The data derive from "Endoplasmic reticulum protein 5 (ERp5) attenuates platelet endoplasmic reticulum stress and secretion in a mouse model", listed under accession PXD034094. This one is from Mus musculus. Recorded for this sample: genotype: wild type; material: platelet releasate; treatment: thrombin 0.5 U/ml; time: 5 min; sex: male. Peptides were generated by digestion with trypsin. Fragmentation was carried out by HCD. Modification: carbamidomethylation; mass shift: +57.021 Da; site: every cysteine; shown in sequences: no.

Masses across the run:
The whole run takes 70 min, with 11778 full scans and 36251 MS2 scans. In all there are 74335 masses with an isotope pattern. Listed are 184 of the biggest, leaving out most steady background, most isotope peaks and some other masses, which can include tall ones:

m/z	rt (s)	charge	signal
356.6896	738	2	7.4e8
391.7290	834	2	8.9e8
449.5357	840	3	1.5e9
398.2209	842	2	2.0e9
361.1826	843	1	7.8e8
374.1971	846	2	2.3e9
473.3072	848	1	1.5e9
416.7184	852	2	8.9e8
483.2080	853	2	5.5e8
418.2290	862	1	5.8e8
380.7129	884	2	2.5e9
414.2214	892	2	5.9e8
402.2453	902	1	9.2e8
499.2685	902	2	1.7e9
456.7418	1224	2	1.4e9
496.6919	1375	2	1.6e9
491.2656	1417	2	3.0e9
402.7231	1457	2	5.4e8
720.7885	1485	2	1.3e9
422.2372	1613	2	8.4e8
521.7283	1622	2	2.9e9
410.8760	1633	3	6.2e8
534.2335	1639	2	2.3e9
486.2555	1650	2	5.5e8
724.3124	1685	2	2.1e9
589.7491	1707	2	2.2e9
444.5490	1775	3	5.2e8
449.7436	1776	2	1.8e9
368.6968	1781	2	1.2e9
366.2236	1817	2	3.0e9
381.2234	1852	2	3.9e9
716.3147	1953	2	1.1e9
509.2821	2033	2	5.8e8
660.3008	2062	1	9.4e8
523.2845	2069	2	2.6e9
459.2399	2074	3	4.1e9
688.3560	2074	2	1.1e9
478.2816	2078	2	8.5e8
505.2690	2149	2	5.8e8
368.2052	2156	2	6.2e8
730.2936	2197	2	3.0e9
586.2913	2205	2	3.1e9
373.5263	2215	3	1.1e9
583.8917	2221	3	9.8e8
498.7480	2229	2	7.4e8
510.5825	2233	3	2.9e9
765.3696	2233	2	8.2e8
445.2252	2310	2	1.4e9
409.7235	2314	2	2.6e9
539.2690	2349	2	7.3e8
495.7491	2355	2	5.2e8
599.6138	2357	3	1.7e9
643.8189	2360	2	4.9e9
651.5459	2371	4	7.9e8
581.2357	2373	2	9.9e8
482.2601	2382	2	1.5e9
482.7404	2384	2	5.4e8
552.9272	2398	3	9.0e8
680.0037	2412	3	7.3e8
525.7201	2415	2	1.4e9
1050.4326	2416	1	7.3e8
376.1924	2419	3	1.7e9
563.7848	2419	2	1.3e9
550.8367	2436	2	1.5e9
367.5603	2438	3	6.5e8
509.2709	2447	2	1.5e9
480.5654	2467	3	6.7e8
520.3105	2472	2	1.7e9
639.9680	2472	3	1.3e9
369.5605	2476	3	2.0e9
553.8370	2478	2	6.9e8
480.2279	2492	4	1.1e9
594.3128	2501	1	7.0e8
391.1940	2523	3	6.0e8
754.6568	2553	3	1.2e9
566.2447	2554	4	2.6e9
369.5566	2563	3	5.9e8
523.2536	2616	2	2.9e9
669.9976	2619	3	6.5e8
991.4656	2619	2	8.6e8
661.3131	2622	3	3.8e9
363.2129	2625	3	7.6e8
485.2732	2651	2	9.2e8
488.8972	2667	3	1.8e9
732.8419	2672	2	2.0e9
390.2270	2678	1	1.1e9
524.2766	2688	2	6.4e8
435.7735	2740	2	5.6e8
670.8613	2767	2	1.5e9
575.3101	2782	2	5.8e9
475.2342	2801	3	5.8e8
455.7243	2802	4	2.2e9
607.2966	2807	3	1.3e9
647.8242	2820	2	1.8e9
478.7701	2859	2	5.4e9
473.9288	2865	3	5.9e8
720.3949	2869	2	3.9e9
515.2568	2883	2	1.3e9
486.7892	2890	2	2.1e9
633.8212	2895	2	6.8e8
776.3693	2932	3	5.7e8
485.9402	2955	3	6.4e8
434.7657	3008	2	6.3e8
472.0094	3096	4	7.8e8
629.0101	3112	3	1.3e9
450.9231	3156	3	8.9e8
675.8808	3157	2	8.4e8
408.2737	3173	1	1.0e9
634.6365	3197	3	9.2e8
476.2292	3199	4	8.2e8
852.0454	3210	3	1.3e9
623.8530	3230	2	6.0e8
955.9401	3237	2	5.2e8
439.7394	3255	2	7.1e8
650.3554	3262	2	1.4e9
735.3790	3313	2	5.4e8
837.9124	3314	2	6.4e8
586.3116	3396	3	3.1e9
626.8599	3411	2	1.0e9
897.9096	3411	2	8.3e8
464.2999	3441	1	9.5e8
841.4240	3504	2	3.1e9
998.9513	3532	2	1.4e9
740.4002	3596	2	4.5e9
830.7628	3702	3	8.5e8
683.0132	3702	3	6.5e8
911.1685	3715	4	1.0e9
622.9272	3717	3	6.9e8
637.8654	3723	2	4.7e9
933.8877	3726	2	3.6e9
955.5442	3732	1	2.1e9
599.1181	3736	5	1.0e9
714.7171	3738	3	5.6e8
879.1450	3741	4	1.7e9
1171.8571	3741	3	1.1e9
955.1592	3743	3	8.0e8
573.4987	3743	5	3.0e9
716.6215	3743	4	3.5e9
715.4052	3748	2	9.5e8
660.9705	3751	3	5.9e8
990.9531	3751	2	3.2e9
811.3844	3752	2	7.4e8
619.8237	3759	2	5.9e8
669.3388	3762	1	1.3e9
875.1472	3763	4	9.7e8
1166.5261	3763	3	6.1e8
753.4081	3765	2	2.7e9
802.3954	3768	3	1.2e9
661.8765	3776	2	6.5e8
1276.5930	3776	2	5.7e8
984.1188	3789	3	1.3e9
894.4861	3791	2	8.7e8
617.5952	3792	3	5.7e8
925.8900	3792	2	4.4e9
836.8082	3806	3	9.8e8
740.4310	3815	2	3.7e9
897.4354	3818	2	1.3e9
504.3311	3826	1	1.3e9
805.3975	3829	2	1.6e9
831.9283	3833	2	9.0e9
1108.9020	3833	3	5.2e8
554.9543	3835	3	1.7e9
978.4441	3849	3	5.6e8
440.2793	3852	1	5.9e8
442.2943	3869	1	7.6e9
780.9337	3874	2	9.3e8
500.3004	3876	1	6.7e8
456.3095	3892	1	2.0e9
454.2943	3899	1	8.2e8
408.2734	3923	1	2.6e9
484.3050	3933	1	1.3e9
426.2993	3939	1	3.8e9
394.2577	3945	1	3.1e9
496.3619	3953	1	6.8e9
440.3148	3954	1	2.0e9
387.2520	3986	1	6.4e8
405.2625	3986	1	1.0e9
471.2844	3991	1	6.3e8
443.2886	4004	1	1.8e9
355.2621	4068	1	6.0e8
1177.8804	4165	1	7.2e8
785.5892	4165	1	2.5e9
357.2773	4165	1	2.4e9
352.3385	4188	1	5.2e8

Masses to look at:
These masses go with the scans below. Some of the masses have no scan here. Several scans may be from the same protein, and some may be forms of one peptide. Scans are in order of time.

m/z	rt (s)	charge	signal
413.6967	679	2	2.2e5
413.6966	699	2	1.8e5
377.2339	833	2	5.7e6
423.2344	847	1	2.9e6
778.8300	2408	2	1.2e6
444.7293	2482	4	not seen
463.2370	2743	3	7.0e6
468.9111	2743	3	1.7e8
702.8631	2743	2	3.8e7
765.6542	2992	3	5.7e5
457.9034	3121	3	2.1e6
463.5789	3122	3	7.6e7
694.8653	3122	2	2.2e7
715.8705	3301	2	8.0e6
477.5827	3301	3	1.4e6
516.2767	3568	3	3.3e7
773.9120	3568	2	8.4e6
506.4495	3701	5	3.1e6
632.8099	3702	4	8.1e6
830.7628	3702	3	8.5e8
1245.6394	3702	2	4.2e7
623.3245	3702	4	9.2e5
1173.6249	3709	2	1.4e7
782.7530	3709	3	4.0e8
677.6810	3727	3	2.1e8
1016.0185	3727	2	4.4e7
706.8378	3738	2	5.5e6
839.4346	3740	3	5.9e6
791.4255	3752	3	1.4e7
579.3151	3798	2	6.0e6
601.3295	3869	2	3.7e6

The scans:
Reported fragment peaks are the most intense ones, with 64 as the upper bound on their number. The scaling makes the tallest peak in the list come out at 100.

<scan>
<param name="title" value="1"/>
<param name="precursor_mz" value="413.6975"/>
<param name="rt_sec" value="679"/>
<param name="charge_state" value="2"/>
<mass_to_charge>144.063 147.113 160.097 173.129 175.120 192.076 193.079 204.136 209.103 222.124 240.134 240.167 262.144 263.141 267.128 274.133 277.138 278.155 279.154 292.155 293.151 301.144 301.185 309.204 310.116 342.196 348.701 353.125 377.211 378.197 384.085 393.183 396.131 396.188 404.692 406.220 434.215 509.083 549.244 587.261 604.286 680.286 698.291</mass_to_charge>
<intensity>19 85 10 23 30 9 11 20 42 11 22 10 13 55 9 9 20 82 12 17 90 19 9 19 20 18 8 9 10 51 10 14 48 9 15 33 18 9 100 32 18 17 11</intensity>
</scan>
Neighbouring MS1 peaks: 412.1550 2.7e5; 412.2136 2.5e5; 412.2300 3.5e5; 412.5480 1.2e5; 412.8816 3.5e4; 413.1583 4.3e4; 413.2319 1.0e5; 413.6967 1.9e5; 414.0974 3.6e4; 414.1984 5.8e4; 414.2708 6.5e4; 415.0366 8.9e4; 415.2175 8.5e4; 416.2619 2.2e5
Best hit: (-17.03)-QKGHDMK
Confidence: strong, 90%
Assignments: {"y1": 147.113, "b2-H2O": 222.124, "b2": 240.134, "y2": 278.155, "internal GHD": 310.116, "y3": 393.183, "precursor-H2O++": 404.692, "a4": 406.220, "b4": 434.215, "b5": 549.244, "y5": 587.261, "b6": 680.286}

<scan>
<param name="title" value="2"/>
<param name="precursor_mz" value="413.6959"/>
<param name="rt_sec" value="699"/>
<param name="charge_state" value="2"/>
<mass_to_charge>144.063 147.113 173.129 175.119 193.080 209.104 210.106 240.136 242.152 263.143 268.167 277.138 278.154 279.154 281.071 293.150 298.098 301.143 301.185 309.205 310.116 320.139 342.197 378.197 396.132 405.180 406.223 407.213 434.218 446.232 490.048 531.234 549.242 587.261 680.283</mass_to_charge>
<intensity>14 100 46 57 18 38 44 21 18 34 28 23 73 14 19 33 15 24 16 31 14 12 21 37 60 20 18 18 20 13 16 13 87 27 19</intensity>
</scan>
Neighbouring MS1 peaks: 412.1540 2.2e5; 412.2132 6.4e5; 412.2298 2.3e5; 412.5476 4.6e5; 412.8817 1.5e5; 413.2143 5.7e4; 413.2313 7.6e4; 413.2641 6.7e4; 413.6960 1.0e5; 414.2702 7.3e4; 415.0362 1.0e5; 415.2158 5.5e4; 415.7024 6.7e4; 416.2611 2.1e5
Same precursor as scan 1 and at about the same time. Recurring here: that scan's b2, b4, b5, b6, y1, y2 and y5.
Best hit: (-17.03)-QKGHDMK
Confidence: strong, 90%
Assignments: {"y1": 147.113, "b2": 240.136, "y2": 278.154, "internal GHD": 310.116, "precursor-NH3++": 405.180, "a4": 406.223, "b4": 434.218, "b5-H2O": 531.234, "b5": 549.242, "y5": 587.261, "b6": 680.283}

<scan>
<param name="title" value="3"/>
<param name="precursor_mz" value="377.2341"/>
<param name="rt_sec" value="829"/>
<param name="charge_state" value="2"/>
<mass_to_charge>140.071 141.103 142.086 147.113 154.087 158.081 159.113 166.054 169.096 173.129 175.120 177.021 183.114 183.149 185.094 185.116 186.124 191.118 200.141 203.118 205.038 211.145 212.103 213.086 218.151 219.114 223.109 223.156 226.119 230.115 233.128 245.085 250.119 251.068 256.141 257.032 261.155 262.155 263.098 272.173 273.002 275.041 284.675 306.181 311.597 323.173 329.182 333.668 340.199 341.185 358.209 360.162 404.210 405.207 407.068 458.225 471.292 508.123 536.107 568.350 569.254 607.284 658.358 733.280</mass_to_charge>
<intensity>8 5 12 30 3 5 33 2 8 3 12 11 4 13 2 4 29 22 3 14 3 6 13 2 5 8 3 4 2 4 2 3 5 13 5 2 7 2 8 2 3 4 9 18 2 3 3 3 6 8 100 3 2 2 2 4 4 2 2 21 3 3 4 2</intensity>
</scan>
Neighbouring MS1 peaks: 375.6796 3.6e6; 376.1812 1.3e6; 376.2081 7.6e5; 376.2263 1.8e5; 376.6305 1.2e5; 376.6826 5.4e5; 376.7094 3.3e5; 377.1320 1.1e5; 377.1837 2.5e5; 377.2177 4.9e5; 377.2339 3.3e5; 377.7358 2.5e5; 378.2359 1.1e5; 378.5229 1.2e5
Best hit: GKPIPNK
Confidence: moderate, 75%
Assignments: {"y1": 147.113, "b2-NH3": 169.096, "internal PI-CO": 183.149, "b2": 186.124, "internal PI": 211.145, "internal PN": 212.103, "y2": 261.155, "y5++": 284.675, "y3-H2O": 340.199, "y3-NH3": 341.185, "y3": 358.209, "y4": 471.292, "y5": 568.350}

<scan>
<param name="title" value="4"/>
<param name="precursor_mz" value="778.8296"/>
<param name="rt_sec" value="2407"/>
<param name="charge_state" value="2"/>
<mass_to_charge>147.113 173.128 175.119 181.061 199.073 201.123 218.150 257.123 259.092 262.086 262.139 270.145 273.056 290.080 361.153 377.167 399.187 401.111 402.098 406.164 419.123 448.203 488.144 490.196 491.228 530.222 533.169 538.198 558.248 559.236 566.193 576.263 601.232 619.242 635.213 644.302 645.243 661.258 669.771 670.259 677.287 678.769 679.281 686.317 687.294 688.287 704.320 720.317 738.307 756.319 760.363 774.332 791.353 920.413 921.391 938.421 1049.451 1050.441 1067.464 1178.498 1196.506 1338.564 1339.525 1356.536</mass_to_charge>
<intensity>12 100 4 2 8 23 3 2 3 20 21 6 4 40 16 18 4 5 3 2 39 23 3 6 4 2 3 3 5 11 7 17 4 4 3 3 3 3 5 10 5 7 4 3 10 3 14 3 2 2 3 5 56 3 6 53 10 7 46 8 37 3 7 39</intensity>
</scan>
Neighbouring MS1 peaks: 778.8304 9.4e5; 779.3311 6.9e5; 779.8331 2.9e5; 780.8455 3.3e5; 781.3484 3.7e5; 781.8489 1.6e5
Best hit: SICEEFSQQADDK
Confidence: very strong, 99%
Assignments: {"y1": 147.113, "a2": 173.128, "b2": 201.123, "internal QQ": 257.123, "internal EE": 259.092, "internal CE-CO": 262.086, "y2": 262.139, "internal CE": 290.080, "b3": 361.153, "y3": 377.167, "internal CEE-H2O": 401.111, "internal CEE": 419.123, "y4": 448.203, "b4": 490.196, "internal FSQQ": 491.228, "y5-H2O": 558.248, "y5-NH3": 559.236, "internal CEEF": 566.193, "y5": 576.263, "b5-H2O": 601.232, "b5": 619.242, "y11-H2O++": 669.771, "y11-NH3++": 670.259, "y11++": 678.769, "y6-NH3": 687.294, "y6": 704.320, "y7-NH3": 774.332, "y7": 791.353, "y8-H2O": 920.413, "y8-NH3": 921.391, "y8": 938.421, "y9-H2O": 1049.451, "y9-NH3": 1050.441, "y9": 1067.464, "y10-H2O": 1178.498, "y10": 1196.506, "y11": 1356.536}

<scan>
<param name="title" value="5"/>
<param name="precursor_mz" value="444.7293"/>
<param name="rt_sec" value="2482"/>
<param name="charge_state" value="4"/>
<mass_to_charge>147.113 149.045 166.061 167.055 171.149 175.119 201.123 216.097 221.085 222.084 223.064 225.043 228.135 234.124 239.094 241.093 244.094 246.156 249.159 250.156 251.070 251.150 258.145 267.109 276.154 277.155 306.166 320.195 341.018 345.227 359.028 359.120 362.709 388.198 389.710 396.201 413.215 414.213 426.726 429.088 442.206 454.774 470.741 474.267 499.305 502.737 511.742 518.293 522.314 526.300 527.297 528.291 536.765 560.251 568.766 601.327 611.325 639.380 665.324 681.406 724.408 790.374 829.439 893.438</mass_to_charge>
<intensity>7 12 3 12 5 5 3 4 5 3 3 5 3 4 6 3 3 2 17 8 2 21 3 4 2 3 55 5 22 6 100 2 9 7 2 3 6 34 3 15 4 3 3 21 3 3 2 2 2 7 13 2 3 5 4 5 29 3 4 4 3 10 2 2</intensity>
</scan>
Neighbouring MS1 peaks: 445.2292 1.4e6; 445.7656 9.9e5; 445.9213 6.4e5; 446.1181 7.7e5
Best hit: IHYLLNEDIM(+15.99)KNEK
Confidence: very strong, 99%
Assignments: {"y1": 147.113, "b2": 251.150, "y2-H2O": 258.145, "y2": 276.154, "y6++": 389.710, "b3-H2O": 396.201, "b3": 414.213, "a4": 499.305, "y8-H2O++": 502.737, "y8++": 511.742, "y4": 518.293, "b4": 527.297, "y9-CH4SO++": 536.765, "y9-NH3++": 560.251, "y9++": 568.766, "y5-CH4SO": 601.327, "y5": 665.324, "y7-CH4SO": 829.439, "y7": 893.438}

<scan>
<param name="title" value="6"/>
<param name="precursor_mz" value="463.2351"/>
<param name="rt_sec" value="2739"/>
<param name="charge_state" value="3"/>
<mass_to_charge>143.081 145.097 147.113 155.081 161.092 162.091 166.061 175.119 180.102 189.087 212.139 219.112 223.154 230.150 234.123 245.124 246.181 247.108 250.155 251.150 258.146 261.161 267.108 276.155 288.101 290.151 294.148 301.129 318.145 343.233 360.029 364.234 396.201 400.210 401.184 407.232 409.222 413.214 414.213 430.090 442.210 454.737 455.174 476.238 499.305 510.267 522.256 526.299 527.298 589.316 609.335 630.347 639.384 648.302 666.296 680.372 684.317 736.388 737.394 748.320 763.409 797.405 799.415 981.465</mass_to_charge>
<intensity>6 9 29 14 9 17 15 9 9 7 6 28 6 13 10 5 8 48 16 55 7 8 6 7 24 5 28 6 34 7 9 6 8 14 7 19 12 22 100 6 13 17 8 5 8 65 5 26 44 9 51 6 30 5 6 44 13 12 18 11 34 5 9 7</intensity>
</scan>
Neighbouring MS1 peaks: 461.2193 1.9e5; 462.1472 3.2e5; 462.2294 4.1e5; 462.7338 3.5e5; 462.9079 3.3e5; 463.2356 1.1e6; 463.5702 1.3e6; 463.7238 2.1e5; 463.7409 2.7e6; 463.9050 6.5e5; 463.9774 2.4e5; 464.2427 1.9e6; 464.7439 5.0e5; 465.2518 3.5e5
Against scan 5, this peptide measures about 388.20 Da lighter. Shared peaks include that scan's b2, b3, b4 and y1.
Best hit: IHYLLN(-17.03)EDIM(+15.99)K
Confidence: moderate, 70%
Assignments: {"y1": 147.113, "a2": 223.154, "y2-CH4SO": 230.150, "b2": 251.150, "y2": 294.148, "y3-CH4SO": 343.233, "b3-H2O": 396.201, "y3": 407.232, "b3": 414.213, "internal LN(-17.03)ED": 455.174, "a4": 499.305, "y4": 522.256, "b4": 527.298, "y6-CH4SO": 684.317, "b6": 737.394, "y6": 748.320, "y7-CH4SO": 797.405, "b8": 981.465}

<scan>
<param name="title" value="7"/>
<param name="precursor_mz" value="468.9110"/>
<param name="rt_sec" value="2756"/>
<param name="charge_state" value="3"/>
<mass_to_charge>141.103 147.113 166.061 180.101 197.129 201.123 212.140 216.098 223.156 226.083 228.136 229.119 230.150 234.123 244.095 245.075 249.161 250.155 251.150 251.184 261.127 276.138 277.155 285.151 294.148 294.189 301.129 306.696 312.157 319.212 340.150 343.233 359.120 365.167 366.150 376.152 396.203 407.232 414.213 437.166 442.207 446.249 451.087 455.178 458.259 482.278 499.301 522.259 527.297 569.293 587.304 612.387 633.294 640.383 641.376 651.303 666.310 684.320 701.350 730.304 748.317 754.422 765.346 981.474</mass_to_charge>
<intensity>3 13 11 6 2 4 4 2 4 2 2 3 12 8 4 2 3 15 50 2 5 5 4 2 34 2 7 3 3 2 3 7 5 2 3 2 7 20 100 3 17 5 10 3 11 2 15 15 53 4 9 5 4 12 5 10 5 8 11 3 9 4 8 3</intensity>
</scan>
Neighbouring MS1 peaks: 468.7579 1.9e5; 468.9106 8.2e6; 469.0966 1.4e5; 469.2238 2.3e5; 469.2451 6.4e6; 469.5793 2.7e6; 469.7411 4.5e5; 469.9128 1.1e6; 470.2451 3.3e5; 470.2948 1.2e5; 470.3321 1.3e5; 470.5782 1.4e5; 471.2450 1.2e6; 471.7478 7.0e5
Compared with scan 5, this peptide measures about 371.18 Da lighter. Recurring here: that scan's b2, b3, b4 and y1. Moved by the same mass: that scan's y5 to 294.148 (y2 here), y7 to 522.259 (y4 here).
Best hit: IHYLLNEDIM(+15.99)K
Confidence: very strong, 99%
Assignments: {"y1": 147.113, "internal DI-CO": 201.123, "internal NE-CO": 216.098, "a2": 223.156, "internal NE-H2O": 226.083, "internal LN": 228.136, "internal DI": 229.119, "y2-CH4SO": 230.150, "internal NE": 244.095, "internal ED": 245.075, "internal YL-CO": 249.161, "b2": 251.150, "internal IM(+15.99)": 261.127, "y2-H2O": 276.138, "internal YL": 277.155, "y2": 294.148, "internal HY": 301.129, "y3-CH4SO": 343.233, "internal NED": 359.120, "internal DIM(+15.99)": 376.152, "b3-H2O": 396.203, "y3": 407.232, "b3": 414.213, "y4-CH4SO": 458.259, "a4": 499.301, "y4": 522.259, "b4": 527.297, "y5-CH4SO": 587.304, "a5": 612.387, "y5-H2O": 633.294, "b5": 640.383, "y5": 651.303, "y6-CH4SO": 701.350, "y6-NH3": 748.317, "b6": 754.422, "y6": 765.346, "b8-NH3": 981.474}

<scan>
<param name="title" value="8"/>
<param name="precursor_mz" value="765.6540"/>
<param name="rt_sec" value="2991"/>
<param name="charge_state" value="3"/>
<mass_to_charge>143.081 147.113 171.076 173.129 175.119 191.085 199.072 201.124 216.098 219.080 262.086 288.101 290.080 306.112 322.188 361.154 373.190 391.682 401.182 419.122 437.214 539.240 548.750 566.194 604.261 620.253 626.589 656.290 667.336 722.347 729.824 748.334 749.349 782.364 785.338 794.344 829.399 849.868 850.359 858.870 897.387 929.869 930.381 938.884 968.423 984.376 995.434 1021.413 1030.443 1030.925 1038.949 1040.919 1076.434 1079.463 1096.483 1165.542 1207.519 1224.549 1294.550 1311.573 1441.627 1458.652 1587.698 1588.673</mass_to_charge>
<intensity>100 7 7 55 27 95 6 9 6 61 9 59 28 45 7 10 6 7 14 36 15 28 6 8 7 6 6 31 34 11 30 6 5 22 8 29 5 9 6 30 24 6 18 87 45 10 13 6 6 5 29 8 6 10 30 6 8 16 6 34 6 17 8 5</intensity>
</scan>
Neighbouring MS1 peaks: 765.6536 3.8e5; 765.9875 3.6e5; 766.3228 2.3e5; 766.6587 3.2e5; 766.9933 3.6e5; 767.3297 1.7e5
Best hit: SMSICEEFSQQADDKGCFR
Confidence: very strong, 99%
Assignments: {"internal SI-CO": 173.129, "y1": 175.119, "a2": 191.085, "internal SI": 201.124, "internal SQ": 216.098, "b2": 219.080, "internal CE-CO": 262.086, "b3-H2O": 288.101, "internal CE": 290.080, "b3": 306.112, "y2": 322.188, "internal SIC": 361.154, "y6++": 391.682, "b4-H2O": 401.182, "internal CEE": 419.122, "y4": 539.240, "y9++": 548.750, "internal CEEF": 566.194, "y10-NH3++": 604.261, "y11++": 656.290, "y5": 667.336, "y12++": 729.824, "y6": 782.364, "y13-H2O++": 785.338, "y13++": 794.344, "y14-H2O++": 849.868, "y14-NH3++": 850.359, "y14++": 858.870, "y7": 897.387, "y15-H2O++": 929.869, "y15-NH3++": 930.381, "y15++": 938.884, "y8": 968.423, "b8": 984.376, "y16++": 995.434, "y17-NH3++": 1030.443, "y17++": 1038.949, "y9-NH3": 1079.463, "y9": 1096.483, "y10-NH3": 1207.519, "y10": 1224.549, "y11-NH3": 1294.550, "y11": 1311.573, "y12-NH3": 1441.627, "y12": 1458.652, "y13": 1587.698}

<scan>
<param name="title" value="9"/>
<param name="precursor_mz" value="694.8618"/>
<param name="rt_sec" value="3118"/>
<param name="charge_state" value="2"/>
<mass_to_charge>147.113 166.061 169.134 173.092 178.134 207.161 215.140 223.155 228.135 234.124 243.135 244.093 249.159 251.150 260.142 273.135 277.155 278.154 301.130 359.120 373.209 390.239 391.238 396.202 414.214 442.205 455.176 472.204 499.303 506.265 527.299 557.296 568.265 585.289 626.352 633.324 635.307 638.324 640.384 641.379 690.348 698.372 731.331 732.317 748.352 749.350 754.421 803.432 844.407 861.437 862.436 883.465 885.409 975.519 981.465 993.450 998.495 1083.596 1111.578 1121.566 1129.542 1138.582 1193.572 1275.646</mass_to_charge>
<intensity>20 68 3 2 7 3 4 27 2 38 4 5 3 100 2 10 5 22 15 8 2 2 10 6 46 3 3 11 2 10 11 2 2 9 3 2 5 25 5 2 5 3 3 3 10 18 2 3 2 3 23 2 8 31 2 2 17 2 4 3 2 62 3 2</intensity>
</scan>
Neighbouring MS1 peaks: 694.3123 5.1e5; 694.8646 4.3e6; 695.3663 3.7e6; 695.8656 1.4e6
Compared with scan 7, this peptide measures about 16.00 Da lighter. Shared peaks include scan 7's b2, b3, b4, b5, b6 and y1. Moved by the same mass: that scan's y2 to 278.154, y3 to 391.238, y4 to 506.265, y5 to 635.307, y6 to 749.350.
Best hit: IHYLLNEDIMK
Confidence: strong, 90%
Assignments: {"y1": 147.113, "a2": 223.155, "internal LN": 228.135, "internal NE": 244.093, "internal YL-CO": 249.159, "b2": 251.150, "y2-H2O": 260.142, "internal HY-CO": 273.135, "internal YL": 277.155, "y2": 278.154, "internal HY": 301.130, "internal NED": 359.120, "internal YLL": 390.239, "y3": 391.238, "b3-H2O": 396.202, "b3": 414.214, "internal LNED": 472.204, "a4": 499.303, "y4": 506.265, "b4": 527.299, "y5": 635.307, "y10++": 638.324, "b5": 640.384, "y6-NH3": 732.317, "y6": 749.350, "b6": 754.421, "y7": 862.436, "b7": 883.465, "y8": 975.519, "b8-NH3": 981.465, "b8": 998.495, "b9": 1111.578, "y9-NH3": 1121.566, "y9": 1138.582, "y10": 1275.646}

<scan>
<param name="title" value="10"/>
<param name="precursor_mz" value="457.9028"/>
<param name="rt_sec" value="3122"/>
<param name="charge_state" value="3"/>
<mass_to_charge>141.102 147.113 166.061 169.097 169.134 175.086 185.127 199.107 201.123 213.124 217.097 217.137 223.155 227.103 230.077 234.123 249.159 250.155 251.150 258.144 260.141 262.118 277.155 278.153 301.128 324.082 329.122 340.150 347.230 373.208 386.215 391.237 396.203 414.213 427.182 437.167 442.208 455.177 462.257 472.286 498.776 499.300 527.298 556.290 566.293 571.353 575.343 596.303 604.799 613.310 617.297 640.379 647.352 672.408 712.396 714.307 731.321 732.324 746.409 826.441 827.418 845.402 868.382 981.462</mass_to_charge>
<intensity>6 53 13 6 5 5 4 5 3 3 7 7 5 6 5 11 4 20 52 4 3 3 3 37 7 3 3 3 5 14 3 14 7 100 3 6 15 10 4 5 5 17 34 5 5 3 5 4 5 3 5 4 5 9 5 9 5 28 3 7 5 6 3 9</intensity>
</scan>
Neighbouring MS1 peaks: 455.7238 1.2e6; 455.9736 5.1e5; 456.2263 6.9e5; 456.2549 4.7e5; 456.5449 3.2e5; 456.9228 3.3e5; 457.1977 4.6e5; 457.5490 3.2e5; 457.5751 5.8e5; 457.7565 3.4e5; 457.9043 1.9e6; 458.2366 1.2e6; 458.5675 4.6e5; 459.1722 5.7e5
Against scan 9, the neutral mass is about 17.02 Da lighter. Recurring here: scan 9's b2, b3, b4, b5, y1, y2 and y3. Shifted by that mass: that scan's b8 to 981.462, y6 to 732.324, y7 to 845.402.
Best hit: IHYLLN(-17.03)EDIMK
Confidence: moderate, 75%
Assignments: {"y1": 147.113, "a2": 223.155, "internal YL-CO": 249.159, "b2": 251.150, "y2-H2O": 260.141, "internal YL": 277.155, "y2": 278.153, "internal HY": 301.128, "internal LN(-17.03)E": 340.150, "a3": 386.215, "y3": 391.237, "b3-H2O": 396.203, "b3": 414.213, "internal LN(-17.03)ED": 455.177, "a4": 499.300, "b4": 527.298, "y5-H2O": 617.297, "b5": 640.379, "y6-H2O": 714.307, "y6": 732.324, "y7": 845.402, "b8": 981.462}

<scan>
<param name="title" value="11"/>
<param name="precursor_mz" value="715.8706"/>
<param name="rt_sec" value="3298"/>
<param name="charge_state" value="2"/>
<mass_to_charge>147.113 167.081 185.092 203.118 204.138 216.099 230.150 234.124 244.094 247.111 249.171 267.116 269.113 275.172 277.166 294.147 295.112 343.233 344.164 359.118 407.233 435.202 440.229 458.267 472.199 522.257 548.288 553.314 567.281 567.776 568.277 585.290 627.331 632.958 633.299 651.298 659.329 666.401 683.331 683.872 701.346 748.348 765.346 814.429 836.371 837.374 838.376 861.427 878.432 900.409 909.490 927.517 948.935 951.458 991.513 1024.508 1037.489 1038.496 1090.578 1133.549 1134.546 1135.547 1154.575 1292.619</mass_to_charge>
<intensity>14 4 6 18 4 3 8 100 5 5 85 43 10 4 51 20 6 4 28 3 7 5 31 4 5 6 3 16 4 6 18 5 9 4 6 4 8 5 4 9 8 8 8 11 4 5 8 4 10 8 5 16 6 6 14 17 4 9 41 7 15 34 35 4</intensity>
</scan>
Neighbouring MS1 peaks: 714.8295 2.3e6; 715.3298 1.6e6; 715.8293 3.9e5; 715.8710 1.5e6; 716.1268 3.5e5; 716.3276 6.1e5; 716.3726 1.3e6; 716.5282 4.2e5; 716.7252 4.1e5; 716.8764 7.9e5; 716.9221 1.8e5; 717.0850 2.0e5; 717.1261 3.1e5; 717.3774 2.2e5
Compared with scan 7, this peptide measures about 26.02 Da heavier. Recurring here: scan 7's y1, y2, y3, y4, y5 and y6. Moved by the same mass: that scan's b2 to 277.166, b3 to 440.229, b4 to 553.314, b5 to 666.401.
Best hit: (+26.02)-IHYLLNEDIM(+15.99)K
Confidence: moderate, 80%
Assignments: {"y1": 147.113, "y2-CH4SO": 230.150, "a2": 249.171, "b2": 277.166, "y2": 294.147, "y3-CH4SO": 343.233, "internal NED": 359.118, "y3": 407.233, "b3": 440.229, "y4": 522.257, "b4": 553.314, "y5-H2O": 633.299, "y5": 651.298, "b5": 666.401, "precursor-CH4SO++": 683.872, "y6-CH4SO": 701.346, "y6": 765.346, "y7-CH4SO": 814.429, "y7": 878.432, "b7": 909.490, "y8-CH4SO": 927.517, "y8": 991.513, "b8": 1024.508, "y9-CH4SO": 1090.578, "y9": 1154.575}

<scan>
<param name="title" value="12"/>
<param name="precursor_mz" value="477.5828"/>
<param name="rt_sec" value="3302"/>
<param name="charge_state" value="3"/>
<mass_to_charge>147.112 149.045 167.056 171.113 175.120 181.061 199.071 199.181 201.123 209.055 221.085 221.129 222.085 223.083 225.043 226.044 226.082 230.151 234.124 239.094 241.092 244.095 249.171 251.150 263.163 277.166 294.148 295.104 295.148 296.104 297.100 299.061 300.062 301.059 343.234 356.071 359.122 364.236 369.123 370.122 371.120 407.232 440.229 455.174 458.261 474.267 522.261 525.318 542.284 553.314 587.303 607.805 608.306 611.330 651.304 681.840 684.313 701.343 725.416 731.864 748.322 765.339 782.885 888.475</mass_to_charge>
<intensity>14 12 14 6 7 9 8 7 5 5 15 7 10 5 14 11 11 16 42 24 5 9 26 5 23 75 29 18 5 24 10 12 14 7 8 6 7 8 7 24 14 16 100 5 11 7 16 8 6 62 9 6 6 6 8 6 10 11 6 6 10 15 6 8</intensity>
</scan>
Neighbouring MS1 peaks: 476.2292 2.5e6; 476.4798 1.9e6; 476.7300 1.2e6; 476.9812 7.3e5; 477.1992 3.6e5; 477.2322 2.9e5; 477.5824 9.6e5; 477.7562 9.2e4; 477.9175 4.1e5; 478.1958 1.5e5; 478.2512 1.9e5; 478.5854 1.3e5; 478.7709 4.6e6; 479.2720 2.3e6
Compared with scan 7, the neutral mass is about 26.02 Da heavier. Recurring here: scan 7's y1, y2, y3, y4, y5 and y6. Shifted by that mass: that scan's b2 to 277.166, b3 to 440.229, b4 to 553.314.
Best hit: (+26.02)-IHYLLNEDIM(+15.99)K
Confidence: strong, 90%
Assignments: {"y1": 147.112, "internal NE-H2O": 226.082, "y2-CH4SO": 230.151, "internal NE": 244.095, "a2": 249.171, "b2": 277.166, "y2": 294.148, "y3-CH4SO": 343.234, "internal NED": 359.122, "y3": 407.232, "b3": 440.229, "y4-CH4SO": 458.261, "y4": 522.261, "a4": 525.318, "b4": 553.314, "y5-CH4SO": 587.303, "y5": 651.304, "y6-CH4SO": 701.343, "y6-NH3": 748.322, "y6": 765.339}

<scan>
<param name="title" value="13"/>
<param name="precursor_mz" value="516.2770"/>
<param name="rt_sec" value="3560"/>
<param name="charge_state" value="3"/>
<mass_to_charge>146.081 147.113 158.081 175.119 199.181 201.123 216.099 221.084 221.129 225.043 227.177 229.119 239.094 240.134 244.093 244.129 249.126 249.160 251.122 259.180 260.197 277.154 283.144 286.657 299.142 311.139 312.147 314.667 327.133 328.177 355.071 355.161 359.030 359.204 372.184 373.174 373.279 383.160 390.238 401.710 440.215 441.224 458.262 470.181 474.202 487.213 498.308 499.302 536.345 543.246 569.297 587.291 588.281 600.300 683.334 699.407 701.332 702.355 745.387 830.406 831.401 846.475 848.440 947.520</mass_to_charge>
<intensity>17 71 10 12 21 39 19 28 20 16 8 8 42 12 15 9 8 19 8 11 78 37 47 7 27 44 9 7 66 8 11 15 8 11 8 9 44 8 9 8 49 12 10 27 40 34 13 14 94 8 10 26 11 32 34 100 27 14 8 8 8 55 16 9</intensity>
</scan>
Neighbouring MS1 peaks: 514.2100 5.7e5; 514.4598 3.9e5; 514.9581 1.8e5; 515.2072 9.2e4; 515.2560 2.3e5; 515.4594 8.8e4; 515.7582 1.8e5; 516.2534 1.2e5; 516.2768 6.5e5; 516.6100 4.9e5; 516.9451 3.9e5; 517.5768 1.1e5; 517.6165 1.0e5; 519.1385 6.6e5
Best hit: NEKDLTFYYLIK
Confidence: very strong, 99%
Assignments: {"y1": 147.113, "internal LI-CO": 199.181, "internal DL-CO": 201.123, "a2": 216.099, "internal LI": 227.177, "internal DL": 229.119, "b2": 244.093, "internal KD": 244.129, "internal YL-CO": 249.160, "y2": 260.197, "internal YL": 277.154, "internal FY-CO": 283.144, "internal FY": 311.139, "internal YY": 327.133, "b3-NH3": 355.161, "b3": 372.184, "internal EKD": 373.174, "y3": 373.279, "internal YLI": 390.238, "internal YYL": 440.215, "internal KDLT": 458.262, "b4-NH3": 470.181, "internal FYY": 474.202, "b4": 487.213, "y4": 536.345, "b5": 600.300, "b6-H2O": 683.334, "y5": 699.407, "b7-H2O": 830.406, "y6": 846.475, "y7": 947.520}

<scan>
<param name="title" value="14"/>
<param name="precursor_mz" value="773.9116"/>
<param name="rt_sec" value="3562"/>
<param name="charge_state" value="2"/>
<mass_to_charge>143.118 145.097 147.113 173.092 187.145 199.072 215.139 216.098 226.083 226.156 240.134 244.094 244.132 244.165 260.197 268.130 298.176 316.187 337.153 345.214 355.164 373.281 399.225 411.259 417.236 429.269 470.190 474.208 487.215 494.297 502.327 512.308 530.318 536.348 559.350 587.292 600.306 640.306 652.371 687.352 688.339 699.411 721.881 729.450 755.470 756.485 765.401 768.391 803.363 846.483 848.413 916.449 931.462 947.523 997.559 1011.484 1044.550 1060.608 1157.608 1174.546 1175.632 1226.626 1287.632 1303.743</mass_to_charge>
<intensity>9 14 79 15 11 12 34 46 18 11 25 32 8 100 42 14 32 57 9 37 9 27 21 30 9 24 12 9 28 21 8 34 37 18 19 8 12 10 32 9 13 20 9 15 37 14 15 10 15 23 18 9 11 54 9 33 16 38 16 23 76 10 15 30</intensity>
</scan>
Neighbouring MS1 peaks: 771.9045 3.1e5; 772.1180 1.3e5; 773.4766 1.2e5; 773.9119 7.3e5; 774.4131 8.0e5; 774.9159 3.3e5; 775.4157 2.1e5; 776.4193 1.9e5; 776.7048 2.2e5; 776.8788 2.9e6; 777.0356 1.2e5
The same neutral mass as scan 13, at another charge and at about the same time. The peaks in common include scan 13's b5, y1, y2, y3, y4, y5, y6 and y7.
Best hit: NEKDLTFYYLIK
Confidence: very strong, 99%
Assignments: {"y1": 147.113, "internal LT-CO": 187.145, "internal LT": 215.139, "a2": 216.098, "b2-H2O": 226.083, "b2": 244.094, "internal KD": 244.132, "y2": 260.197, "b3-NH3": 355.164, "y3": 373.281, "b4-NH3": 470.190, "internal FYY": 474.208, "b4": 487.215, "y4": 536.348, "internal FYYL": 587.292, "b5": 600.306, "y10++": 652.371, "y5": 699.411, "precursor-NH3++": 765.401, "y6": 846.483, "b7": 848.413, "y7": 947.523, "b8": 1011.484, "y8": 1060.608, "y9-H2O": 1157.608, "b9": 1174.546, "y9": 1175.632, "b10": 1287.632, "y10": 1303.743}

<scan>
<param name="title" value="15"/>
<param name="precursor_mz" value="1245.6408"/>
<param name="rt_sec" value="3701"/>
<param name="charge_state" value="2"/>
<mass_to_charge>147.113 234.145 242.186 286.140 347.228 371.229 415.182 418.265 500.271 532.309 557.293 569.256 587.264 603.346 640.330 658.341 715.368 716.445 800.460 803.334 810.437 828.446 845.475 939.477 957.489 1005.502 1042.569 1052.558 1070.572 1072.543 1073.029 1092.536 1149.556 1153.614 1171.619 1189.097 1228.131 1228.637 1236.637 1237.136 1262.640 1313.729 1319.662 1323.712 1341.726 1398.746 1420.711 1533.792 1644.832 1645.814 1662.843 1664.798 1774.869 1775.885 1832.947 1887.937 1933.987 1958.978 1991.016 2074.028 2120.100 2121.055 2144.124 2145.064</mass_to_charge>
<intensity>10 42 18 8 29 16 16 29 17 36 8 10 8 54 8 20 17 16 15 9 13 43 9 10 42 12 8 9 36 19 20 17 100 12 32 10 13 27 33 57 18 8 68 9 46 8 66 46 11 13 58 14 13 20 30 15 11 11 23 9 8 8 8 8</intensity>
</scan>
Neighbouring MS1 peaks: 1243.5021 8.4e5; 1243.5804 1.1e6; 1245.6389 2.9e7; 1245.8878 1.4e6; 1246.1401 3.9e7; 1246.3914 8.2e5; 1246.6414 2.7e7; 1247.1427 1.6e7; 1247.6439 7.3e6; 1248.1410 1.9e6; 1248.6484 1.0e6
Best hit: IKEEGTGIELTGIGSCEIANALSK
Confidence: very strong, 99%
Assignments: {"y1": 147.113, "y2": 234.145, "b2": 242.186, "y3": 347.228, "b3": 371.229, "y4": 418.265, "b4": 500.271, "y5": 532.309, "b5": 557.293, "y6": 603.346, "b6-H2O": 640.330, "b6": 658.341, "b7": 715.368, "b8-H2O": 810.437, "b8": 828.446, "y8": 845.475, "b9-H2O": 939.477, "b9": 957.489, "y9": 1005.502, "b10-H2O": 1052.558, "b10": 1070.572, "y10": 1092.536, "y11": 1149.556, "b11-H2O": 1153.614, "b11": 1171.619, "y23++": 1189.097, "b12": 1228.637, "precursor-H2O++": 1236.637, "precursor-NH3++": 1237.136, "y12": 1262.640, "a13": 1313.729, "y13": 1319.662, "b13-H2O": 1323.712, "b13": 1341.726, "b14": 1398.746, "y14": 1420.711, "y15": 1533.792, "y16-H2O": 1644.832, "b16": 1645.814, "y16": 1662.843, "y18": 1832.947, "b18": 1887.937, "y19": 1933.987, "b19": 1958.978, "y20": 1991.016}

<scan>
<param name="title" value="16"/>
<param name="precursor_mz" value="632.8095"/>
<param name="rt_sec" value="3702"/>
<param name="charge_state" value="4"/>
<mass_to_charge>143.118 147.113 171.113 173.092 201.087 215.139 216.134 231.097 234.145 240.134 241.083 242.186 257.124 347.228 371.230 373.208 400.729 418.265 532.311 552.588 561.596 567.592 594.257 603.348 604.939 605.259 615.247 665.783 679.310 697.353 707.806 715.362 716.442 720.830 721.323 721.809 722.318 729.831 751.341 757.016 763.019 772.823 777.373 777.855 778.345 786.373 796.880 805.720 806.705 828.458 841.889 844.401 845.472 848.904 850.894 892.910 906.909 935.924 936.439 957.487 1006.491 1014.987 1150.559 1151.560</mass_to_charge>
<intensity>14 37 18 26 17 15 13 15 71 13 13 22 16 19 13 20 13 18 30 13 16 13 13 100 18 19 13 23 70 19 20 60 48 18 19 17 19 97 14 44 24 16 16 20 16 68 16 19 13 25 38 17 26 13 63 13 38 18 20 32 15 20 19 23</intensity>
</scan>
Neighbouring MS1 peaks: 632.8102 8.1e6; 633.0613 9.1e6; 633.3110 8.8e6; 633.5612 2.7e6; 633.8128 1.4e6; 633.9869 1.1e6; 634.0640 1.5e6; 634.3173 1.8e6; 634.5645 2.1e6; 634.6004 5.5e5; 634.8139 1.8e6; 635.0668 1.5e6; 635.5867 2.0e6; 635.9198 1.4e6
Relative to scan 15, the neutral mass is about 37.94 Da heavier. Recurring here: scan 15's b8, b9, y1, y2, y3, y4, y5 and y6.
Best hit: IKEEGTGIELTGIGSCEIANALSK plus a calcium ion in place of two protons (+37.947 Da), site not determined
Confidence: strong, 90%
Assignments: {"internal GI-CO": 143.118, "y1": 147.113, "internal GI": 171.113, "internal LT": 215.139, "y2-H2O": 216.134, "y2": 234.145, "b2": 242.186, "internal ANA": 257.124, "y3": 347.228, "b3": 371.230, "y4": 418.265, "y5": 532.311, "y11++": 594.257, "y6": 603.348, "y13++": 679.310, "b7-H2O": 697.353, "b7": 715.362, "y7": 716.442, "y14-H2O++": 720.830, "y14-NH3++": 721.323, "y14++": 729.831, "y15-H2O++": 777.373, "y15-NH3++": 777.855, "y15++": 786.373, "y23+++": 805.720, "b8": 828.458, "y16-H2O++": 841.889, "y16++": 850.894, "b17++": 906.909, "b9": 957.487, "y20++": 1014.987}

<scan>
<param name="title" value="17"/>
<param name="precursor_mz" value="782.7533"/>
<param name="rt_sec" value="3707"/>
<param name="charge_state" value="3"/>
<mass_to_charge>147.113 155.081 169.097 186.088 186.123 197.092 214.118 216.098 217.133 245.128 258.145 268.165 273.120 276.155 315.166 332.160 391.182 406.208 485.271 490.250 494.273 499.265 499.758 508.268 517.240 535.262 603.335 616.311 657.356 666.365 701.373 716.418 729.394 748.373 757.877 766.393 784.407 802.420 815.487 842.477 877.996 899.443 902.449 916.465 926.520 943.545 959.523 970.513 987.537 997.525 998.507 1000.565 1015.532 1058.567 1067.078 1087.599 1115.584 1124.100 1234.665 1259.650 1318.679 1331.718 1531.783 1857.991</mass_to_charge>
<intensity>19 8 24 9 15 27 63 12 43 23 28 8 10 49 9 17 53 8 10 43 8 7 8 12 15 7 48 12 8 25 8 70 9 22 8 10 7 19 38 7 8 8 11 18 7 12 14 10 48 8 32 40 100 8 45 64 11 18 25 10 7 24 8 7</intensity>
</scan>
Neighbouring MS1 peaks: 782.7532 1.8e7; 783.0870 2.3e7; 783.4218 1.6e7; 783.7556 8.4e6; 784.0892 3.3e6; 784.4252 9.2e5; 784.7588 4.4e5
Best hit: VNTNYRPGLPFSGQVLLVDEK
Confidence: very strong, 99%
Assignments: {"y1": 147.113, "internal PG": 155.081, "internal GQ": 186.088, "a2": 186.123, "b2-NH3": 197.092, "b2": 214.118, "internal NT": 216.098, "internal PF-CO": 217.133, "internal PF": 245.128, "y2-H2O": 258.145, "internal PGL": 268.165, "internal SGQ": 273.120, "y2": 276.155, "b3": 315.166, "internal PFS": 332.160, "y3": 391.182, "y4": 490.250, "b9-H2O++": 499.265, "b9-NH3++": 499.758, "b9++": 508.268, "internal PFSGQ": 517.240, "internal TNYR": 535.262, "y5": 603.335, "internal PFSGQV": 616.311, "y12-H2O++": 657.356, "y12++": 666.365, "y6": 716.418, "b6": 748.373, "b14-NH3++": 757.877, "b14++": 766.393, "y7": 815.487, "y16++": 877.996, "b8": 902.449, "y8-NH3": 926.520, "y8": 943.545, "y17++": 959.523, "a9": 987.537, "b9-H2O": 997.525, "b9-NH3": 998.507, "y9": 1000.565, "b9": 1015.532, "y19-NH3++": 1058.567, "y19++": 1067.078, "y10": 1087.599, "y20-NH3++": 1115.584, "y20++": 1124.100, "y11": 1234.665, "b11": 1259.650, "y12": 1331.718}

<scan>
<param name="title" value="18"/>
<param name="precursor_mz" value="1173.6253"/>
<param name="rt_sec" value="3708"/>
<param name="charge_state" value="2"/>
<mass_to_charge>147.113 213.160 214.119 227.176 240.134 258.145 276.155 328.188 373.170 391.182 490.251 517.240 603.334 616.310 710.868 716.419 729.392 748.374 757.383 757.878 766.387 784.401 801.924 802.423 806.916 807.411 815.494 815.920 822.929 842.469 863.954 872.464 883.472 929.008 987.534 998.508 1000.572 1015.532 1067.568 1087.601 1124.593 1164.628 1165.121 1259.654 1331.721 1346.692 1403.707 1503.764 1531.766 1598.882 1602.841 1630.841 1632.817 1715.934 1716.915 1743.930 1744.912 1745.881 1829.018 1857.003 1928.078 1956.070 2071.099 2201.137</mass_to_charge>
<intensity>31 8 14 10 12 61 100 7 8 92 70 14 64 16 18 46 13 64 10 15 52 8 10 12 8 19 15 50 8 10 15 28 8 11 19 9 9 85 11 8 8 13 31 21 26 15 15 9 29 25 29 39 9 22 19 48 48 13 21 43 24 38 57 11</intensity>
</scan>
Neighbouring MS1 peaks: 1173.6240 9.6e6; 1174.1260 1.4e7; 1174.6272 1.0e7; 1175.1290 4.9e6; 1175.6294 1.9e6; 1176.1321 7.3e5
The same neutral mass as scan 17, at another charge and at about the same time. Recurring here: that scan's y3, y4, y5, y6, y7, y9, y10 and y12.
Best hit: VNTNYRPGLPFSGQVLLVDEK
Confidence: very strong, 99%
Assignments: {"y1": 147.113, "internal VL": 213.160, "b2": 214.119, "internal LL": 227.176, "y2-H2O": 258.145, "y2": 276.155, "internal LVD": 328.188, "y3-H2O": 373.170, "y3": 391.182, "y4": 490.251, "internal PFSGQ": 517.240, "y5": 603.334, "internal PFSGQV": 616.310, "y6": 716.419, "b6": 748.374, "b14-H2O++": 757.383, "b14-NH3++": 757.878, "b14++": 766.387, "b15-H2O++": 806.916, "b15-NH3++": 807.411, "y7": 815.494, "b15++": 815.920, "b16-NH3++": 863.954, "b16++": 872.464, "b17++": 929.008, "a9": 987.534, "b9-NH3": 998.508, "y9": 1000.572, "b9": 1015.532, "y10": 1087.601, "precursor-H2O++": 1164.628, "precursor-NH3++": 1165.121, "b11": 1259.654, "y12": 1331.721, "b12": 1346.692, "b13": 1403.707, "a14": 1503.764, "b14": 1531.766, "y15": 1598.882, "a15": 1602.841, "b15": 1630.841, "a16": 1715.934, "b16": 1743.930, "a17": 1829.018, "b17": 1857.003, "a18": 1928.078, "b18": 1956.070, "b19": 2071.099}

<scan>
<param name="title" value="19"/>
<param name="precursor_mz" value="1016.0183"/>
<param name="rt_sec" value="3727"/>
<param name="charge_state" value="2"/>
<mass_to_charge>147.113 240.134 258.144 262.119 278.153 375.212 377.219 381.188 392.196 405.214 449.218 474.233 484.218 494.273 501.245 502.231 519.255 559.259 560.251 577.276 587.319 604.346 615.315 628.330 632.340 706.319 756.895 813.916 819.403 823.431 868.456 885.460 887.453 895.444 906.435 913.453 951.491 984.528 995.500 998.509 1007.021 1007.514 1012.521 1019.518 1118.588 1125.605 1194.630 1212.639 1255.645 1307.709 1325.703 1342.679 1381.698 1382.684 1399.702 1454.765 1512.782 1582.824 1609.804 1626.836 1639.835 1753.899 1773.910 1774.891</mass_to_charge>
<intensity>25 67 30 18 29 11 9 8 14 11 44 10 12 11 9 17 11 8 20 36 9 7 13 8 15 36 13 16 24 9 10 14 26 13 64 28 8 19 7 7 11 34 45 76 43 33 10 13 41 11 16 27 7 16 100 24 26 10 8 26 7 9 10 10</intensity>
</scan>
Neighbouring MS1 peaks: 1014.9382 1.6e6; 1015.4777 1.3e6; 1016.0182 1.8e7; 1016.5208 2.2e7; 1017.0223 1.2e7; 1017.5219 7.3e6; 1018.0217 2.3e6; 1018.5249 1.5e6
Best hit: GSIFNLGSHVLSLEQGNMK
Confidence: very strong, 99%
Assignments: {"y1": 147.113, "b3-H2O": 240.134, "b3": 258.144, "internal FN": 262.119, "y2": 278.153, "a4": 377.219, "internal GSHV": 381.188, "y3": 392.196, "b4": 405.214, "y4": 449.218, "b5-H2O": 501.245, "b5-NH3": 502.231, "b5": 519.255, "y5-NH3": 560.251, "y5": 577.276, "a6": 604.346, "b6-NH3": 615.315, "y11++": 628.330, "b6": 632.340, "y6": 706.319, "y14++": 756.895, "y15++": 813.916, "y7": 819.403, "a9": 885.460, "y16++": 887.453, "b9-H2O": 895.444, "y8": 906.435, "b9": 913.453, "a10": 984.528, "b10-NH3": 995.500, "precursor-H2O++": 1007.021, "precursor-NH3++": 1007.514, "b10": 1012.521, "y9": 1019.518, "y10": 1118.588, "b11": 1125.605, "b12-H2O": 1194.630, "b12": 1212.639, "y11": 1255.645, "b13-H2O": 1307.709, "y12": 1342.679, "y13-H2O": 1381.698, "y13-NH3": 1382.684, "y13": 1399.702, "b14": 1454.765, "y14": 1512.782, "b15": 1582.824, "y15-NH3": 1609.804, "y15": 1626.836, "b16": 1639.835, "b17": 1753.899, "y16": 1773.910}

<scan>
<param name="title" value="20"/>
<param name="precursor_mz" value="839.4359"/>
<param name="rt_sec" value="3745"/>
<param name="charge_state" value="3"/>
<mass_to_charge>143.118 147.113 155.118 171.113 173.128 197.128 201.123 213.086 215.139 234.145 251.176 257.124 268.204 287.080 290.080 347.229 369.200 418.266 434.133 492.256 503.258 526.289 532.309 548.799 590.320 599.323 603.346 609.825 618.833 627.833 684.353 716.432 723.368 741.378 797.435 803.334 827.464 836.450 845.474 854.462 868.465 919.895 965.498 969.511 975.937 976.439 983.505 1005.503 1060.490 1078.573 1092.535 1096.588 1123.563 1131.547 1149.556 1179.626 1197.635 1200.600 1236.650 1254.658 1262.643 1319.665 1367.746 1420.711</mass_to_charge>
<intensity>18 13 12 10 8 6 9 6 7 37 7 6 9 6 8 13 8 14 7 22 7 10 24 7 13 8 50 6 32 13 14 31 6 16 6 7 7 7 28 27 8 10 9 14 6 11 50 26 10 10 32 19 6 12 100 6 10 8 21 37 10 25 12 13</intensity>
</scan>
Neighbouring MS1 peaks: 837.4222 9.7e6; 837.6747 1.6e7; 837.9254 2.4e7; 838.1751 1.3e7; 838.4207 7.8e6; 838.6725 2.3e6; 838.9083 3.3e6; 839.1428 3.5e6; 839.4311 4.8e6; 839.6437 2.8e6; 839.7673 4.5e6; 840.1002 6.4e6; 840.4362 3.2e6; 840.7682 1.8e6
Against scan 15, the neutral mass is about 26.02 Da heavier. Recurring here: that scan's y6, y8, y9, y10, y11, y12, y13 and y14. Moved by the same mass: that scan's b2 to 268.204, b4 to 526.289, b6 to 684.353, b7 to 741.378, b8 to 854.462.
Best hit: (+26.02)-IKEEGTGIELTGIGSCEIANALSK
Confidence: strong, 85%
Assignments: {"internal GI-CO": 143.118, "y1": 147.113, "internal GI": 171.113, "internal LT-H2O": 197.128, "y4-NH3++": 201.123, "internal LT": 215.139, "y2": 234.145, "b2-NH3": 251.176, "internal ANA": 257.124, "b2": 268.204, "internal CE": 290.080, "y3": 347.229, "y4": 418.266, "internal GSCE": 434.133, "b9++": 492.256, "y9++": 503.258, "b4": 526.289, "y5": 532.309, "b10++": 548.799, "b11-H2O++": 590.320, "b11++": 599.323, "y6": 603.346, "b12-H2O++": 618.833, "b12++": 627.833, "b6": 684.353, "y7": 716.432, "b7-H2O": 723.368, "b7": 741.378, "y8-H2O": 827.464, "b8-H2O": 836.450, "y8": 845.474, "b8": 854.462, "b9-H2O": 965.498, "b9": 983.505, "y9": 1005.503, "b10-H2O": 1078.573, "y10": 1092.535, "b10": 1096.588, "y11-H2O": 1131.547, "y11": 1149.556, "b11-H2O": 1179.626, "b11": 1197.635, "b12-H2O": 1236.650, "b12": 1254.658, "y12": 1262.643, "y13": 1319.665, "b13": 1367.746, "y14": 1420.711}

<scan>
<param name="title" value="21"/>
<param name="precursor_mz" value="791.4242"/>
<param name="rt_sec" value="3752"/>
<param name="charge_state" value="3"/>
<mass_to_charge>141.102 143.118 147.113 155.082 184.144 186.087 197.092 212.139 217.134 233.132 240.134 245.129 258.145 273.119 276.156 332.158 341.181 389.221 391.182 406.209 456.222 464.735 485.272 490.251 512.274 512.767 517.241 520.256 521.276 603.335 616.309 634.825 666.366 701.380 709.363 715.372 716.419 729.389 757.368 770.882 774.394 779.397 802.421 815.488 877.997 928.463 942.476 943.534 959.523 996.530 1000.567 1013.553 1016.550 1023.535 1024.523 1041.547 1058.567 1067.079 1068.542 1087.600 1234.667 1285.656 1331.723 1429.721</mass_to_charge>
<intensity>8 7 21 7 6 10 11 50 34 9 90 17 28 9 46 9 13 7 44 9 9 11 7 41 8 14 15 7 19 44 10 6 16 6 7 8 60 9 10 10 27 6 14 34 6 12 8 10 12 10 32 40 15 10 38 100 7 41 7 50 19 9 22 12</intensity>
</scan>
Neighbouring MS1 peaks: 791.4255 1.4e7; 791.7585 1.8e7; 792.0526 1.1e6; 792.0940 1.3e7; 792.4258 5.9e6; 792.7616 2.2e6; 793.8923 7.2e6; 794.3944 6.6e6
Relative to scan 17, this peptide measures about 26.01 Da heavier. The peaks in common include scan 17's y9, y10, y11, y12, y12++, y16++, y17++ and y19++. Moved by the same mass: scan 17's b2 to 240.134, b3 to 341.181, b6 to 774.394, b8 to 928.463, b9 to 1041.547.
Best hit: (+26.02)-VNTNYRPGLPFSGQVLLVDEK
Confidence: moderate, 70%
Assignments: {"y1": 147.113, "internal PG": 155.082, "internal GQ": 186.087, "a2": 212.139, "internal PF-CO": 217.134, "b2": 240.134, "internal PF": 245.129, "y2-H2O": 258.145, "internal SGQ": 273.119, "y2": 276.156, "internal PFS": 332.158, "b3": 341.181, "y3": 391.182, "b8-NH3++": 456.222, "b8++": 464.735, "y4": 490.251, "b9-H2O++": 512.274, "b9-NH3++": 512.767, "internal PFSGQ": 517.241, "b9++": 521.276, "y5": 603.335, "internal PFSGQV": 616.309, "b11-NH3++": 634.825, "y12++": 666.366, "y6": 716.419, "b6-NH3": 757.368, "b14-NH3++": 770.882, "b6": 774.394, "b14++": 779.397, "y7": 815.488, "y16++": 877.997, "b8": 928.463, "y17++": 959.523, "y9": 1000.567, "a9": 1013.553, "y18++": 1016.550, "b9-H2O": 1023.535, "b9-NH3": 1024.523, "b9": 1041.547, "y19-NH3++": 1058.567, "y19++": 1067.079, "y10": 1087.600, "y11": 1234.667, "y12": 1331.723, "b13": 1429.721}

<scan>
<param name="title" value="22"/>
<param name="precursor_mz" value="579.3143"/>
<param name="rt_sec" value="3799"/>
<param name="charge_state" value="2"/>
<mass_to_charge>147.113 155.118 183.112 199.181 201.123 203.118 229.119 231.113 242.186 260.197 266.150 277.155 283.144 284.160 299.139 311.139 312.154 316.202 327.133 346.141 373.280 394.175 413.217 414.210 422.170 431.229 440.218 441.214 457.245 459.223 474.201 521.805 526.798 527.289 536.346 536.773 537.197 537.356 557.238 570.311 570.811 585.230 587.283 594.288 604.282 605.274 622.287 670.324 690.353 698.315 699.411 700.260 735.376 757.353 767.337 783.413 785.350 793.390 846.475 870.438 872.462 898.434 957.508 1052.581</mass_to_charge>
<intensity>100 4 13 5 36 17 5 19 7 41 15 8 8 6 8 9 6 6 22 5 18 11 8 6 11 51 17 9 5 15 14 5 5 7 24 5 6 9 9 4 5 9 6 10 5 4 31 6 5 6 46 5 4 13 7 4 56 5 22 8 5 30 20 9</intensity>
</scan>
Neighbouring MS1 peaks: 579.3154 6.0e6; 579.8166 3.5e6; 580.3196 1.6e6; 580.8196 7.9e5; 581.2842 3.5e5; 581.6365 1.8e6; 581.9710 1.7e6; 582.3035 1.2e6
Against scan 14, this peptide measures about 389.19 Da lighter. Shared peaks include that scan's y1, y2, y3, y4, y5 and y6. Moved by the same mass: that scan's b7 to 459.223 (b4 here), b8 to 622.287 (b5 here), b9 to 785.350 (b6 here), b10 to 898.434 (b7 here).
Best hit: DLT(-18.01)FYYLIK
Confidence: strong, 85%
Assignments: {"y1": 147.113, "a2": 201.123, "internal T(-18.01)F-CO": 203.118, "b2": 229.119, "internal T(-18.01)F": 231.113, "y2-H2O": 242.186, "y2": 260.197, "internal YL": 277.155, "internal FY-CO": 283.144, "a3": 284.160, "internal YY-CO": 299.139, "internal FY": 311.139, "b3": 312.154, "internal YY": 327.133, "y3": 373.280, "internal T(-18.01)FY": 394.175, "a4": 431.229, "internal YYL": 440.218, "b4-H2O": 441.214, "b4": 459.223, "internal FYY": 474.201, "y8++": 521.805, "y4": 536.346, "internal T(-18.01)FYY": 557.238, "precursor-H2O++": 570.311, "precursor-H2O++ isotope": 570.811, "internal FYYL": 587.283, "a5": 594.288, "b5-H2O": 604.282, "b5": 622.287, "y5": 699.411, "a6": 757.353, "b6-H2O": 767.337, "b6": 785.350, "y6": 846.475, "a7": 870.438, "b7": 898.434}

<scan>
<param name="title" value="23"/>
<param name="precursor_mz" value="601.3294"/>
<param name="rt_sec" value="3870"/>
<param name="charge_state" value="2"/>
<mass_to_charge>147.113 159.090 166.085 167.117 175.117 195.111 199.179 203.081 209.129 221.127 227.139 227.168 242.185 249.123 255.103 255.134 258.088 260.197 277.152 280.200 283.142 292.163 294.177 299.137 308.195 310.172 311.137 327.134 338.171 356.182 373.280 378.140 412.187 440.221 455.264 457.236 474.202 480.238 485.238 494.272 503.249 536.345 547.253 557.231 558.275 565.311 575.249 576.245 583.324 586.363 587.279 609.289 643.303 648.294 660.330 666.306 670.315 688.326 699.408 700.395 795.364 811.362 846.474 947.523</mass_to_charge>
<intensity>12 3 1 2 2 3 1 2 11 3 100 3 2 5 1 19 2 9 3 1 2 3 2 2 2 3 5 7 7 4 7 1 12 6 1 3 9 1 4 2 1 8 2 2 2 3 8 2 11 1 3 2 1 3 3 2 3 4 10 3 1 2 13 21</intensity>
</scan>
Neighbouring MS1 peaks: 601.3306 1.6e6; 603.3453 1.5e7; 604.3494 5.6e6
Against scan 22, the neutral mass is about 44.03 Da heavier. Recurring here: that scan's y1, y2, y3, y4, y5 and y6. Shifted by that mass: that scan's b3 to 356.182, b4 to 503.249, b5 to 666.306.
Best hit: (+26.02)-DLTFYYLIK
Confidence: strong, 85%
Assignments: {"y1": 147.113, "internal TF-CO": 221.127, "a2": 227.139, "y2-H2O": 242.185, "internal TF": 249.123, "b2": 255.134, "y2": 260.197, "internal YL": 277.152, "internal FY-CO": 283.142, "internal YY-CO": 299.137, "internal FY": 311.137, "internal YY": 327.134, "b3-H2O": 338.171, "b3": 356.182, "y3": 373.280, "internal TFY": 412.187, "internal FYY": 474.202, "b4-H2O": 485.238, "b4": 503.249, "y4": 536.345, "internal TFYY": 575.249, "b5": 666.306, "y5": 699.408, "b6-H2O": 811.362, "y6": 846.474, "y7": 947.523}

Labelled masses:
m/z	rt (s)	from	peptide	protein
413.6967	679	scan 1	(-17.03)-QKGHDMK	Pzp
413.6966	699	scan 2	(-17.03)-QKGHDMK	Pzp
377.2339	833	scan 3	GKPIPNK (uncertain)	Pzp, if the peptide is right
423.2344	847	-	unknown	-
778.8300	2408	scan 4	SICEEFSQQADDK	Pzp
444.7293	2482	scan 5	IHYLLNEDIM(+15.99)KNEK	Pzp
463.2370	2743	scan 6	IHYLLN(-17.03)EDIM(+15.99)K (uncertain)	Pzp, if the peptide is right
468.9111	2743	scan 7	IHYLLNEDIM(+15.99)K	Pzp
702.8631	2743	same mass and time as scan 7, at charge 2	IHYLLNEDIM(+15.99)K	Pzp
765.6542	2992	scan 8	SMSICEEFSQQADDKGCFR	Pzp
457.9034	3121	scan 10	IHYLLN(-17.03)EDIMK (uncertain)	Pzp, if the peptide is right
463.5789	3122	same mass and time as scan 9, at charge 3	IHYLLNEDIMK	Pzp
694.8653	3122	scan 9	IHYLLNEDIMK	Pzp
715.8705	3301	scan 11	(+26.02)-IHYLLNEDIM(+15.99)K (uncertain)	Pzp, if the peptide is right
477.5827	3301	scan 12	(+26.02)-IHYLLNEDIM(+15.99)K	Pzp
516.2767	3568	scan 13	NEKDLTFYYLIK	Pzp
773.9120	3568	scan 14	NEKDLTFYYLIK	Pzp
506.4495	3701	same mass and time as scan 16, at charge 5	IKEEGTGIELTGIGSCEIANALSK, carrying a calcium ion in place of two protons (+37.947 Da) at an undetermined site	Pzp
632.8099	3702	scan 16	IKEEGTGIELTGIGSCEIANALSK with a calcium ion in place of two protons (+37.947 Da); the site is not settled	Pzp
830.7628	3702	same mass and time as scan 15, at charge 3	IKEEGTGIELTGIGSCEIANALSK	Pzp
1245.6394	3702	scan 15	IKEEGTGIELTGIGSCEIANALSK	Pzp
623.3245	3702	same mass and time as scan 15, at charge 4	IKEEGTGIELTGIGSCEIANALSK	Pzp
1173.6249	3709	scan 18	VNTNYRPGLPFSGQVLLVDEK	Pzp
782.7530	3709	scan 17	VNTNYRPGLPFSGQVLLVDEK	Pzp
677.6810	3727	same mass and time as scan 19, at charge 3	GSIFNLGSHVLSLEQGNMK	Pzp
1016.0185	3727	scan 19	GSIFNLGSHVLSLEQGNMK	Pzp
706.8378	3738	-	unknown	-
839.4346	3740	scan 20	(+26.02)-IKEEGTGIELTGIGSCEIANALSK	Pzp
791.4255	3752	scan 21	(+26.02)-VNTNYRPGLPFSGQVLLVDEK (uncertain)	Pzp, if the peptide is right
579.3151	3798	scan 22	DLT(-18.01)FYYLIK	Pzp
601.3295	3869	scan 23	(+26.02)-DLTFYYLIK	Pzp

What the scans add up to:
- Scans 1, 2, 4, 5, 7, 8, 9, 12, 13, 14, 15, 16, 17, 18, 19, 20, 22 and 23: 10 peptides of Pregnancy zone protein (Pzp, Q61838). These scans cover residues 282-300, 312-318, 325-348, 354-374, 477-499 and 502-520 of its 1495 residues. Scans 3, 6, 10, 11 and 21 may belong here too.